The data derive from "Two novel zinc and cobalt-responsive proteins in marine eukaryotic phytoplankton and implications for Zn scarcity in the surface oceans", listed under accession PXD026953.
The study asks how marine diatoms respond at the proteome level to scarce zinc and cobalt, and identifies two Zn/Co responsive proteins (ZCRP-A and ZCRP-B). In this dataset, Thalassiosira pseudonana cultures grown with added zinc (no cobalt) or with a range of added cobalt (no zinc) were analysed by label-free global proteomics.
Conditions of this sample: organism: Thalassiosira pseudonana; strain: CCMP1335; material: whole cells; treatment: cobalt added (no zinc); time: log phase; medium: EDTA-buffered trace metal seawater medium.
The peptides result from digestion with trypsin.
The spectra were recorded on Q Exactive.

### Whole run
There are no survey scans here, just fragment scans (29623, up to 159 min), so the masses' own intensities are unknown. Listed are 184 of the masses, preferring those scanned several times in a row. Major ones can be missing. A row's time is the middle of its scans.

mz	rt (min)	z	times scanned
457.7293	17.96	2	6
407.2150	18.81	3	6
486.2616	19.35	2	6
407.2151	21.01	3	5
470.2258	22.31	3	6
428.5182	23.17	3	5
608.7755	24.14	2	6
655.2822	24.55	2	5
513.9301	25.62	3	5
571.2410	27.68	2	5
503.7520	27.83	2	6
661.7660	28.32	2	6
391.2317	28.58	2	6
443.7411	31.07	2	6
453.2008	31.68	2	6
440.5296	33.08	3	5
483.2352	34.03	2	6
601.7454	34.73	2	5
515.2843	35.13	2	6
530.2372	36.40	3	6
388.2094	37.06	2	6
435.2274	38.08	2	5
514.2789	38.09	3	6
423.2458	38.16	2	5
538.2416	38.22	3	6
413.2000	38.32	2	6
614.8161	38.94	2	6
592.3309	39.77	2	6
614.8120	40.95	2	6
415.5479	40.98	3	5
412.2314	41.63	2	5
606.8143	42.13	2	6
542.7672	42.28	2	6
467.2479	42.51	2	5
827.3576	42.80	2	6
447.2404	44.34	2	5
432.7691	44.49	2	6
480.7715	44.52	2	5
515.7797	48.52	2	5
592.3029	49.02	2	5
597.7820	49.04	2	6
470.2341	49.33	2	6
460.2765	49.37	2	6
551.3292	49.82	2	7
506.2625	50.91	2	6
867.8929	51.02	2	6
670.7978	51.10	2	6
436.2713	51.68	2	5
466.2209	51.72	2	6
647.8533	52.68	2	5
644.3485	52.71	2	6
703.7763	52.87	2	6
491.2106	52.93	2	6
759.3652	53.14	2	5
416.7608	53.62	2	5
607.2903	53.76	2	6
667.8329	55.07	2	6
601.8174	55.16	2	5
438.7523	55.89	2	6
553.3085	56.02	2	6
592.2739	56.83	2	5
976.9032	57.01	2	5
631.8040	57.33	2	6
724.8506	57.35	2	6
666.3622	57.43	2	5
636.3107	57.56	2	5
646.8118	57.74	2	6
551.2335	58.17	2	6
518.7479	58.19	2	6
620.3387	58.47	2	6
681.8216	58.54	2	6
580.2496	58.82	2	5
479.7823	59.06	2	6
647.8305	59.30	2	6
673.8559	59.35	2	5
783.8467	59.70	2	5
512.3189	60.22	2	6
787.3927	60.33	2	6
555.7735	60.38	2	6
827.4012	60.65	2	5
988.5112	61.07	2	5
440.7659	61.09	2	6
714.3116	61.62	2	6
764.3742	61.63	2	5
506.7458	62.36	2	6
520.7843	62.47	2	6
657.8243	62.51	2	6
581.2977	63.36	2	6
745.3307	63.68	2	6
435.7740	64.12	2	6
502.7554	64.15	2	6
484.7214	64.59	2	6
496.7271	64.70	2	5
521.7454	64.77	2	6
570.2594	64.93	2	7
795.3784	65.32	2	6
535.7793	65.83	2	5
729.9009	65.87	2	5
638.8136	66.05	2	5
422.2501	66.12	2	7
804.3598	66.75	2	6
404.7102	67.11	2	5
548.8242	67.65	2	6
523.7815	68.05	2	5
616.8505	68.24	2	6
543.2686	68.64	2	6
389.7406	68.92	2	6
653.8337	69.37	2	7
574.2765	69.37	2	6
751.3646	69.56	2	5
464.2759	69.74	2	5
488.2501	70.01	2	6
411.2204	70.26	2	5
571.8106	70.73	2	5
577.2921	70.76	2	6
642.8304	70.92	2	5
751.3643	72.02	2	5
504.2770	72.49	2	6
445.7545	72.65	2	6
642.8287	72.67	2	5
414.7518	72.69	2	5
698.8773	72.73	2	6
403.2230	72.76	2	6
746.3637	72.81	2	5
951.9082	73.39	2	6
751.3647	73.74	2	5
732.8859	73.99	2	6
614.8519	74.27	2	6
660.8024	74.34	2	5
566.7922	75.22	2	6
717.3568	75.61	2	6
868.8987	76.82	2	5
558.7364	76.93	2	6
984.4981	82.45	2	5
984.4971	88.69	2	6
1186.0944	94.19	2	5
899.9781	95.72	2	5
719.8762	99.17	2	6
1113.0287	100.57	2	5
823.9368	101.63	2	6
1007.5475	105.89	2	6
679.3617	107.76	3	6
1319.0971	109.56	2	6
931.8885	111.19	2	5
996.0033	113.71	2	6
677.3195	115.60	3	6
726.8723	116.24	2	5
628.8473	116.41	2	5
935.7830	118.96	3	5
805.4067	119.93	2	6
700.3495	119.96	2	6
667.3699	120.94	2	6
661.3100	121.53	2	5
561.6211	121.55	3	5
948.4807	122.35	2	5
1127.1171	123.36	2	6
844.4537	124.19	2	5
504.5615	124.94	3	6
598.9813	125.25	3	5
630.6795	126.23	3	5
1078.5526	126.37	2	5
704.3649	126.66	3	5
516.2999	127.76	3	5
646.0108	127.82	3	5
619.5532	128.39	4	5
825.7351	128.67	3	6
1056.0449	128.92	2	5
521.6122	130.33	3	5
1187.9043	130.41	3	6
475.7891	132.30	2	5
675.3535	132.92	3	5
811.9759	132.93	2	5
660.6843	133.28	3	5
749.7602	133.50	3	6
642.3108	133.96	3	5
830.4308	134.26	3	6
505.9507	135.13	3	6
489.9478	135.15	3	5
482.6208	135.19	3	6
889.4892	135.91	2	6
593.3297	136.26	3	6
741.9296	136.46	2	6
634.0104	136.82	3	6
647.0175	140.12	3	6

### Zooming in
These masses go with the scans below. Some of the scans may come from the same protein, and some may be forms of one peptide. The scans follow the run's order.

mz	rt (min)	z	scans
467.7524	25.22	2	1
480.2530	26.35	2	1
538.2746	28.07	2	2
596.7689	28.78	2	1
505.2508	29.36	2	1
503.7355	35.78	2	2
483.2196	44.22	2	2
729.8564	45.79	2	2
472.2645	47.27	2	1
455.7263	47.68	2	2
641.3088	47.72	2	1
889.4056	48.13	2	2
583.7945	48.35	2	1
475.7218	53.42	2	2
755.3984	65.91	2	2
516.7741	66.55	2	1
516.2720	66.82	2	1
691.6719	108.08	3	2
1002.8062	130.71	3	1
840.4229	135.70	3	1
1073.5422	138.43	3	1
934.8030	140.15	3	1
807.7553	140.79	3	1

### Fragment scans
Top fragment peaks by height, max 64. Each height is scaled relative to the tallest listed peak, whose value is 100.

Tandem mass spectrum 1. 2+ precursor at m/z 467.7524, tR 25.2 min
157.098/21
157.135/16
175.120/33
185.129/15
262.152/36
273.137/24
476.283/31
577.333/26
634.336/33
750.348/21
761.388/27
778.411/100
Proposed sequence: GVNSTTLSR
Probability correct: 99%
Labelled peaks: y1 = 175.120 | y2 = 262.152 | y4 = 476.283 | y5 = 577.333 | y7 = 778.411 | b2 = 157.098 | y7-NH3 = 761.388

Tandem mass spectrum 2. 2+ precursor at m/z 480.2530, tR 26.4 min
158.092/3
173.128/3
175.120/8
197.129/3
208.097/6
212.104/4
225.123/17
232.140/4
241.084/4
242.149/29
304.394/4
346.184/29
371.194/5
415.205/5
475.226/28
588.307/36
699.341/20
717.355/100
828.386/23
Proposed sequence: LQEIENGR at M+1
Probability correct: 99%
Labelled peaks: y1 = 175.120 | y2 = 232.140 | y3 = 346.184 | y4 = 475.226 | y5 = 588.307 | y6 = 717.355 | b2 = 242.149 | b3 = 371.194 | y1-NH3 = 158.092 | y6-H2O = 699.341 | y7-NH3 = 828.386 | b2-NH3 = 225.123

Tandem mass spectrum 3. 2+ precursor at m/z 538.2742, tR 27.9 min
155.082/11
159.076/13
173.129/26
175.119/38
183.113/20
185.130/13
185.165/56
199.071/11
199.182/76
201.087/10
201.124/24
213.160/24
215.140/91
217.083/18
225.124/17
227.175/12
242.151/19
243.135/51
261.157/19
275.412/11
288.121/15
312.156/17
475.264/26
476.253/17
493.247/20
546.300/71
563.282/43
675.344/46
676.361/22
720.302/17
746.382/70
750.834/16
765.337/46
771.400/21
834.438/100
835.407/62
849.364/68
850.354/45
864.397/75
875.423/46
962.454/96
Proposed sequence: LSEAEASVNR
Probability correct: 99%
Labelled peaks: y1 = 175.119 | y4 = 475.264 | y5 = 546.300 | y6 = 675.344 | y7 = 746.382 | y8 = 875.423 | y9 = 962.454 | b2 = 201.124 | b2-H2O = 183.113 | b3-H2O = 312.156 | a2 = 173.129 | internal SEA = 288.121

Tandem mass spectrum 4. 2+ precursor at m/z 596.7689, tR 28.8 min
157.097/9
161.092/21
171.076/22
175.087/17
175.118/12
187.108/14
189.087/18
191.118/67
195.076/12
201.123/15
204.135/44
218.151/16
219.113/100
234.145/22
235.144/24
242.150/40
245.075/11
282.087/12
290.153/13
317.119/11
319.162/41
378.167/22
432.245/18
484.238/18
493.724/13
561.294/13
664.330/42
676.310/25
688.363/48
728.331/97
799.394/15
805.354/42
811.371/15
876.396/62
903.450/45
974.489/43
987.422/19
Proposed sequence: STQAEDEIDGK
Probability correct: 99%
Labelled peaks: y2 = 204.135 | y3 = 319.162 | y4 = 432.245 | y5 = 561.294 | y6 = 676.310 | y7 = 805.354 | y8 = 876.396 | b2 = 189.087 | y2-NH3 = 187.108 | y9-NH3 = 987.422 | y9-H2O(2+) = 493.724 | b2-H2O = 171.076 | a2 = 161.092

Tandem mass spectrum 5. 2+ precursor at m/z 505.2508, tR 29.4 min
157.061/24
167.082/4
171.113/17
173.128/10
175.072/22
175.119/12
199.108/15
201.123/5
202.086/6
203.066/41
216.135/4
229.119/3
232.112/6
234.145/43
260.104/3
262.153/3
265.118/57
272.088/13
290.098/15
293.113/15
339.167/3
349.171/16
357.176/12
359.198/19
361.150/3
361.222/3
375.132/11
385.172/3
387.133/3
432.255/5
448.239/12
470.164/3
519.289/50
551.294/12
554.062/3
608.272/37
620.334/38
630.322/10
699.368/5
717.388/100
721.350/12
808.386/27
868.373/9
Proposed sequence: YEPTSAVSR
Probability correct: 99%
Labelled peaks: y1 = 175.119 | y2 = 262.153 | y3 = 361.222 | y4 = 432.255 | y5 = 519.289 | y6 = 620.334 | y7 = 717.388 | y7(2+) = 359.198 | b2 = 293.113 | a2 = 265.118 | internal AV = 171.113 | internal PT = 199.108 | internal PTSA = 357.176

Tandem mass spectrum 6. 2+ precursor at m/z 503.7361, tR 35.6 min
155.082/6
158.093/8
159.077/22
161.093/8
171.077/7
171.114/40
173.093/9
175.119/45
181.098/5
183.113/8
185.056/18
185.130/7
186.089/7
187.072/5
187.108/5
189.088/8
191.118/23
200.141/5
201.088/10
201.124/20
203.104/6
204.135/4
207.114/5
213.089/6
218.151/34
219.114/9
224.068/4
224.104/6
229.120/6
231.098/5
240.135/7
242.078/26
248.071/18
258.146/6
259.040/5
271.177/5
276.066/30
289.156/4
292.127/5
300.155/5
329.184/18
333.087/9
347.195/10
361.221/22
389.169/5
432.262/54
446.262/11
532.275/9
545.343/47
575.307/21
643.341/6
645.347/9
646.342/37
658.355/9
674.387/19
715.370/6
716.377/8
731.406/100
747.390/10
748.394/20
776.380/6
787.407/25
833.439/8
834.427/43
Proposed sequence: DC[+57.0215]GEIASVR
Probability correct: 99%
Labelled peaks: y1 = 175.119 | y3 = 361.221 | y4 = 432.262 | y5 = 545.343 | y6 = 674.387 | y7 = 731.406 | b2 = 276.066 | b3 = 333.087 | y1-NH3 = 158.093 | y6-NH3(2+) = 329.184 | a2 = 248.071 | internal GEI = 300.155
Probable second peptide in the scan: GLSTAEVEAK, 2+, precursor 502.77. Ions: b2 = 171.114 | y2 = 218.151 | b3 = 258.146 | y3 = 347.195 | y4 = 446.262 | y5 = 575.307 | y6 = 646.342 | y7 = 747.390 | y8 = 834.427

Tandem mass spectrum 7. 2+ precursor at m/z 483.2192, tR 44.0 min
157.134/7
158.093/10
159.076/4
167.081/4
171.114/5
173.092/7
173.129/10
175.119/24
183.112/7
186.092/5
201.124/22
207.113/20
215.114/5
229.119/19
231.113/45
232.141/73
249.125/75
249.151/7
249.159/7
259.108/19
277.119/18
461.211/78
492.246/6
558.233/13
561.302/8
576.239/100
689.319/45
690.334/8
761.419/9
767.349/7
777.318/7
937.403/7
Proposed sequence: EFLDGGDGR
Probability correct: 99%
Labelled peaks: y1 = 175.119 | y2 = 232.141 | y5 = 461.211 | y6 = 576.239 | y7 = 689.319 | b2 = 277.119 | y1-NH3 = 158.093 | y2-NH3 = 215.114 | y6-H2O = 558.233 | b2-H2O = 259.108 | a2 = 249.125 | internal LD-CO = 201.124 | internal LD = 229.119

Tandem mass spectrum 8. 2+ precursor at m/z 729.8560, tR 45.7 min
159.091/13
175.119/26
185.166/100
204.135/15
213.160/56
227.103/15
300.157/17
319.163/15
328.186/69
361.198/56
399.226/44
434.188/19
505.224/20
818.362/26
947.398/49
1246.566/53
Proposed sequence: LVDAIEANQADDGK
Probability correct: 99%
Labelled peaks: y2 = 204.135 | y3 = 319.163 | y4 = 434.188 | y5 = 505.224 | y8 = 818.362 | y9 = 947.398 | y12 = 1246.566 | b2 = 213.160 | b3 = 328.186 | b4 = 399.226 | a2 = 185.166 | internal DAI = 300.157

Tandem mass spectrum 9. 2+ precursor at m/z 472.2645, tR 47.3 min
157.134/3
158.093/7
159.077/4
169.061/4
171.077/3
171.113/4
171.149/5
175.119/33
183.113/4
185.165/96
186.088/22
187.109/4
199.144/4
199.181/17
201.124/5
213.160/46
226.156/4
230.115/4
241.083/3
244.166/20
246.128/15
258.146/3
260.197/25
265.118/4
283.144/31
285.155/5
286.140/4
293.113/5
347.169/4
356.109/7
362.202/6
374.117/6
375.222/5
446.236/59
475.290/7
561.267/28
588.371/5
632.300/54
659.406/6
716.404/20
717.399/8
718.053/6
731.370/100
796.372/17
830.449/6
Proposed sequence: LVVADVGDR
Probability correct: 99%
Labelled peaks: y1 = 175.119 | y3 = 347.169 | y4 = 446.236 | y5 = 561.267 | y6 = 632.300 | y7 = 731.370 | y8 = 830.449 | b2 = 213.160 | y1-NH3 = 158.093 | a2 = 185.165 | internal VA = 171.113 | internal VV-CO = 171.149 | internal VV = 199.144 | internal VAD = 286.140

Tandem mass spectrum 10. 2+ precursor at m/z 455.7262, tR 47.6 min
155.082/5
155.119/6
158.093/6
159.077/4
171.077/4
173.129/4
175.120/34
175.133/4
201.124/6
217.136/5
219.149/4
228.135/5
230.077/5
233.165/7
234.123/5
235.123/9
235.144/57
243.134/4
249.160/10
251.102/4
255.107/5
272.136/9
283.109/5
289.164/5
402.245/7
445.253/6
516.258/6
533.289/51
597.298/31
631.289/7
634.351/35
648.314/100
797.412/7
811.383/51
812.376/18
Proposed sequence: VYDMINR
Probability correct: 99%
Labelled peaks: y1 = 175.120 | y2 = 289.164 | y3 = 402.245 | y4 = 533.289 | y5 = 648.314 | y6 = 811.383 | y1-NH3 = 158.093 | y2-NH3 = 272.136 | y4-NH3 = 516.258 | y5-NH3 = 631.289 | a2 = 235.144 | internal IN = 228.135

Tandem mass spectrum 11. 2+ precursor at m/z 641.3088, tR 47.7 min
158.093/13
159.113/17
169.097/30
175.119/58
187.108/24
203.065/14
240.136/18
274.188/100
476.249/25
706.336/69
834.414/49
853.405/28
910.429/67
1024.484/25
Proposed sequence: VSANGFTESDVR
Probability correct: 99%
Labelled peaks: y1 = 175.119 | y2 = 274.188 | y4 = 476.249 | y6 = 706.336 | y7 = 853.405 | y8 = 910.429 | b2 = 187.108 | y1-NH3 = 158.093 | b2-H2O = 169.097 | b3-H2O = 240.136 | a2 = 159.113 | internal SD = 203.065

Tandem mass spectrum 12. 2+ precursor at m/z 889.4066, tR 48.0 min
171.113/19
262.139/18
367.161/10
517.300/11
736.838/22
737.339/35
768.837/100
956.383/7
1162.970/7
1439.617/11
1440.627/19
Proposed sequence: VAAPPGDM[+15.9949]GGYGGDVGVDK
Probability correct: 90%
Labelled peaks: y2 = 262.139 | y5 = 517.300 | y15 = 1439.617 | y16(2+) = 768.837 | b2 = 171.113 | y16-CH4SO(2+) = 736.838 | b8-H2O = 737.339 | internal PPGD = 367.161 | y15+i = 1440.627

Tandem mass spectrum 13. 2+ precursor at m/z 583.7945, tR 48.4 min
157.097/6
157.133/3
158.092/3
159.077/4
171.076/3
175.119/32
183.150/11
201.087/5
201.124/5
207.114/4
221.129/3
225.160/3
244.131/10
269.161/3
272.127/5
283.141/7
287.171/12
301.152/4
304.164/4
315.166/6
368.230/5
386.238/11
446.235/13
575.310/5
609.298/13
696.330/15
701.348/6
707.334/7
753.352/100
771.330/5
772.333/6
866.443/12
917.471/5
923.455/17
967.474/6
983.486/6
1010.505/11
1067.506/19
Proposed sequence: VGSGIGSYGVDR
Probability correct: 99%
Labelled peaks: y1 = 175.119 | y4 = 446.235 | y5 = 609.298 | y6 = 696.330 | y7 = 753.352 | y8 = 866.443 | y9 = 923.455 | y10 = 1010.505 | y11 = 1067.506 | b2 = 157.097 | b3 = 244.131 | b4 = 301.152 | y1-NH3 = 158.092 | b4-H2O = 283.141 | internal GVD = 272.127 | internal GSGI = 315.166

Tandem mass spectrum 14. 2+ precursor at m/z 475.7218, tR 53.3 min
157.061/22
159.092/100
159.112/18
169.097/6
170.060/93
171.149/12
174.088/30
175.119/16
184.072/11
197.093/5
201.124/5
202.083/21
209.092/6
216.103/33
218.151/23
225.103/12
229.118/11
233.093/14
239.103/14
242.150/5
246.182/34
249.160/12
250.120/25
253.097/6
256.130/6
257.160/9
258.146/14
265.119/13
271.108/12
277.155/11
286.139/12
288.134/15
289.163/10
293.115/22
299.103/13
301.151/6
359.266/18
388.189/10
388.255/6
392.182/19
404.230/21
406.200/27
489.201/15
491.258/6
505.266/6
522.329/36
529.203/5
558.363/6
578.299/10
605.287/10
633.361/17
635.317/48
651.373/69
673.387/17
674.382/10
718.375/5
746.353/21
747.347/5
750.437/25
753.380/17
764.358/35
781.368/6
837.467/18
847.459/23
Proposed sequence: WEGSSWAK
Probability correct: 99%
Labelled peaks: y2 = 218.151 | y3 = 404.230 | y4 = 491.258 | y5 = 578.299 | y6 = 635.317 | y7 = 764.358 | y2-NH3 = 201.124 | y7-H2O = 746.353 | b5-H2O = 529.203 | a2 = 288.134 | immonium W = 159.092
Probable second peptide in the scan: NSVEYLVK, 2+, precursor 476.26. Ions: b2 = 202.083 | y2 = 246.182 | b3 = 301.151 | y3 = 359.266 | y4 = 522.329 | y5 = 651.373 | y6 = 750.437

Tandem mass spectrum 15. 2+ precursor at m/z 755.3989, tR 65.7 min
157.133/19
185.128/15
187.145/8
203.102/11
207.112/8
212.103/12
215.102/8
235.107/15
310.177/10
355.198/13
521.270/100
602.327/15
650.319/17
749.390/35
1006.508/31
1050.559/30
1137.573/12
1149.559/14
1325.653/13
Proposed sequence: LASTSSTLFGNNVAK
Probability correct: 90%
Labelled peaks: y6 = 602.327 | y7 = 749.390 | y10 = 1050.559 | y11 = 1137.573 | y13 = 1325.653 | b2 = 185.128 | b4-H2O = 355.198 | a2 = 157.133

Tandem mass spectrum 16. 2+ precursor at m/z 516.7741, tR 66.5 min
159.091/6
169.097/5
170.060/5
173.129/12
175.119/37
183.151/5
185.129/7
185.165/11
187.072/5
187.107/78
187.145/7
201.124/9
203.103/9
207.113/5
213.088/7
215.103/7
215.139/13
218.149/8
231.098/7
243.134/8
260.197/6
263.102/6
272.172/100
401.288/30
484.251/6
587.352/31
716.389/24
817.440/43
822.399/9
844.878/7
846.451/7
Proposed sequence: DVTEADLLR at M+1
Probability correct: 99%
Labelled peaks: y1 = 175.119 | y3 = 401.288 | y5 = 587.352 | y6 = 716.389 | y7 = 817.440 | b2 = 215.103 | a2 = 187.107 | internal VT-CO = 173.129 | internal AD = 187.072 | internal VT = 201.124 | internal TE-CO = 203.103 | internal TE-H2O = 213.088 | internal TE = 231.098

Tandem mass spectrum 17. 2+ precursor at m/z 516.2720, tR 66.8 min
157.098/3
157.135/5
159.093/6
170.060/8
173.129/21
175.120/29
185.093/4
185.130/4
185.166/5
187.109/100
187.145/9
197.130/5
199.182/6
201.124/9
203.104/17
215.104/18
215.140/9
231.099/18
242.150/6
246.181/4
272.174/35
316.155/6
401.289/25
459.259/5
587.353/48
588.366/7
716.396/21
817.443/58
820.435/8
Proposed sequence: DVTEADLLR
Probability correct: 99%
Labelled peaks: y1 = 175.120 | y3 = 401.289 | y5 = 587.353 | y6 = 716.396 | y7 = 817.443 | b2 = 215.104 | b3 = 316.155 | a2 = 187.109 | internal VT-CO = 173.129 | internal VT = 201.124 | internal TE-CO = 203.104 | internal TE = 231.099

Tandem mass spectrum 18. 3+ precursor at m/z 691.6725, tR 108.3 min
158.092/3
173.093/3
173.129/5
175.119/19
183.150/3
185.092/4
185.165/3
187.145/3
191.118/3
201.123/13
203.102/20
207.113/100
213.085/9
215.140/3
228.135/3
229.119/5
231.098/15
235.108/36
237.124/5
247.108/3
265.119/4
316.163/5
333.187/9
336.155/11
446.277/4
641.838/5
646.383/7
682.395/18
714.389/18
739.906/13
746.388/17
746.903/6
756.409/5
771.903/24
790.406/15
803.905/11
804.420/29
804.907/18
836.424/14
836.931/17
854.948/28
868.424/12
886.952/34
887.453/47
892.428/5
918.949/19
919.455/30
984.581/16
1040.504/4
Proposed sequence: unassigned

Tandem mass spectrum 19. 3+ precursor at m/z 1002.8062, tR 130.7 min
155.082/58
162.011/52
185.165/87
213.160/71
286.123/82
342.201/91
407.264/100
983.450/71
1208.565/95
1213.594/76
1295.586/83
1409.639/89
Proposed sequence: VLEVNEALTDEPGMVNSNAEDDAWFIK
Probability correct: 90%
Labelled peaks: y3 = 407.264 | y10 = 1208.565 | y11 = 1295.586 | y12 = 1409.639 | b2 = 213.160 | b3 = 342.201 | b11 = 1213.594 | a2 = 185.165 | internal PG = 155.082 | internal PGM = 286.123

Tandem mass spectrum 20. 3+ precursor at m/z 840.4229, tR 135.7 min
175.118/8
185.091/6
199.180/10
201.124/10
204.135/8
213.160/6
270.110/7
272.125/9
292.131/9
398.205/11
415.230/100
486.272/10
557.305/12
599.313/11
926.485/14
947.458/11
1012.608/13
Proposed sequence: LDPSETALVLIEYQNEFAAPNGK
Probability correct: 90%
Labelled peaks: y2 = 204.135 | y4 = 415.230 | y5 = 486.272 | y6 = 557.305 | y9 = 947.458 | b9 = 926.485 | y4-NH3 = 398.205 | a2 = 201.124 | internal PS = 185.091 | internal LV = 213.160 | internal YQ = 292.131

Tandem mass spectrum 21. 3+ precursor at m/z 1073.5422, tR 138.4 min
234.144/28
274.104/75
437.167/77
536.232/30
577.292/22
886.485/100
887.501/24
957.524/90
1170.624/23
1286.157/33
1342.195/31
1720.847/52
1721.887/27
Proposed sequence: SDAYVITEDFRPVLNPAC[+57.0215]GGVAPVIDLDSK
Probability correct: 90%
Labelled peaks: y2 = 234.144 | y5 = 577.292 | y8 = 886.485 | y9 = 957.524 | y12 = 1170.624 | y25(2+) = 1342.195 | b3 = 274.104 | b4 = 437.167 | b5 = 536.232 | b15 = 1720.847

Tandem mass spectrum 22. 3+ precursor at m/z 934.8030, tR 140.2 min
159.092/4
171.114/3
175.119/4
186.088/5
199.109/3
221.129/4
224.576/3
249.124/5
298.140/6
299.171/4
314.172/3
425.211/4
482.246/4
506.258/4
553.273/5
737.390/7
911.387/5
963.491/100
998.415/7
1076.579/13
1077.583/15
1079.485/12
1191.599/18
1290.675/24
Proposed sequence: FTETYESASVLGQVVDIPEALQYSR
Probability correct: 90%
Labelled peaks: y1 = 175.119 | y3 = 425.211 | y4 = 553.273 | y6 = 737.390 | y8 = 963.491 | y8(2+) = 482.246 | y9 = 1076.579 | y10 = 1191.599 | y11 = 1290.675 | b2 = 249.124 | b8-H2O = 911.387 | b9-H2O = 998.415 | a2 = 221.129 | internal LG = 171.114 | internal GQ = 186.088 | internal PEA = 298.140 | internal LGQ = 299.171 | internal VVD = 314.172 | y9+i = 1077.583

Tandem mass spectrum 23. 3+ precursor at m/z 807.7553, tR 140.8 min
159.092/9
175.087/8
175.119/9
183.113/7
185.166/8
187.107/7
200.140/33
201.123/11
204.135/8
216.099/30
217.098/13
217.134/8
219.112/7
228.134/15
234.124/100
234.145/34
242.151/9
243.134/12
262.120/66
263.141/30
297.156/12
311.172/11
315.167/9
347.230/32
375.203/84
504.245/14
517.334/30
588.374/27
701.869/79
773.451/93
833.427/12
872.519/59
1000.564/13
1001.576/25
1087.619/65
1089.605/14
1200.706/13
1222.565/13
Proposed sequence: NFLESTEETGLLSQVANAGLLSK
Probability correct: 99%
Labelled peaks: y2 = 234.145 | y3 = 347.230 | y5 = 517.334 | y6 = 588.374 | y8 = 773.451 | y9 = 872.519 | y11 = 1087.619 | y12 = 1200.706 | b2 = 262.120 | b3 = 375.203 | b4 = 504.245 | a2 = 234.124 | internal LS-H2O = 183.113 | internal QV-CO = 200.140 | internal LS = 201.123 | internal SQ = 216.099 | internal QV = 228.134 | internal AGL = 242.151 | internal LE = 243.134 | internal SQV-H2O = 297.156 | internal SQV = 315.167

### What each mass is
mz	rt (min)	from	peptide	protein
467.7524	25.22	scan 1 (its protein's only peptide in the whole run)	GVNSTTLSR	Sideroflexin 5 (B8C674) (rests on one peptide)
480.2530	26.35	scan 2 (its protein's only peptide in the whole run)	LQEIENGR at M+1	Lhca6 (rests on one peptide)
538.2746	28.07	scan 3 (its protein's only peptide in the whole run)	LSEAEASVNR	Uncharacterized protein (B8BS76) (rests on one peptide)
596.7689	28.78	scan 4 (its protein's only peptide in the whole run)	STQAEDEIDGK	Uncharacterized protein (B8C128) (rests on one peptide)
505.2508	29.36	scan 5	YEPTSAVSR	DUF2252 domain-containing protein (B8BXC3)
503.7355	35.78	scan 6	DC[+57.0215]GEIASVR	RRM domain-containing protein (B5YM24)
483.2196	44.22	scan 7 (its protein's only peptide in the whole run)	EFLDGGDGR	phosphoglycerate dehydrogenase (B8C3X1) (rests on one peptide)
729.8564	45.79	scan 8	LVDAIEANQADDGK	NAD(P)-binding domain-containing protein (B8LBP8)
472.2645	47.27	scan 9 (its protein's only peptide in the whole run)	LVVADVGDR	Uncharacterized protein (B5YP27) (rests on one peptide)
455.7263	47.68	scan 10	VYDMINR	RNA helicase (B8CC33)
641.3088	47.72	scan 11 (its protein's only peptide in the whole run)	VSANGFTESDVR	Replication protein A2 (B8C2T4) (rests on one peptide)
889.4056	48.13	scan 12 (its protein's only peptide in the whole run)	VAAPPGDM[+15.9949]GGYGGDVGVDK	Casein kinase I (B8C149) (rests on one peptide)
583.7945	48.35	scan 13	VGSGIGSYGVDR	DUF2252 domain-containing protein (B8BXC3)
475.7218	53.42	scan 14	WEGSSWAK	RL14
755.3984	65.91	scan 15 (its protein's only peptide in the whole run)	LASTSSTLFGNNVAK	NAD(P) transhydrogenase, mitochondrial (B8C1J0) (rests on one peptide)
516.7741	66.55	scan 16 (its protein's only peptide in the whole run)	DVTEADLLR at M+1	Malate synthase (B8C648) (rests on one peptide)
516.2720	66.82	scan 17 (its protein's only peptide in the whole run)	DVTEADLLR	Malate synthase (B8C648) (rests on one peptide)
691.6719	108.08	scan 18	no label	-
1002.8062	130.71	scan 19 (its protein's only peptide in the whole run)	VLEVNEALTDEPGMVNSNAEDDAWFIK	GDCH (rests on one peptide)
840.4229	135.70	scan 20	LDPSETALVLIEYQNEFAAPNGK	Isochorismatase-like domain-containing protein (B8C0U7)
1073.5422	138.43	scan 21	SDAYVITEDFRPVLNPAC[+57.0215]GGVAPVIDLDSK	UTP--glucose-1-phosphate uridylyltransferase (B8C141)
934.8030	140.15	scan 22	FTETYESASVLGQVVDIPEALQYSR	phosphatidyl-N-methylethanolamine N-methyltransferase (B5YMK1)
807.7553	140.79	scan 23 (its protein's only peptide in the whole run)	NFLESTEETGLLSQVANAGLLSK	Uncharacterized protein (B8LBT9) (rests on one peptide)

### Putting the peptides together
- Scans 5 and 13: 2 peptides of DUF2252 domain-containing protein (THAPSDRAFT_21676, B8BXC3, Thalassiosira pseudonana). These scans cover residues 541-552 and 577-585 of its 733 residues.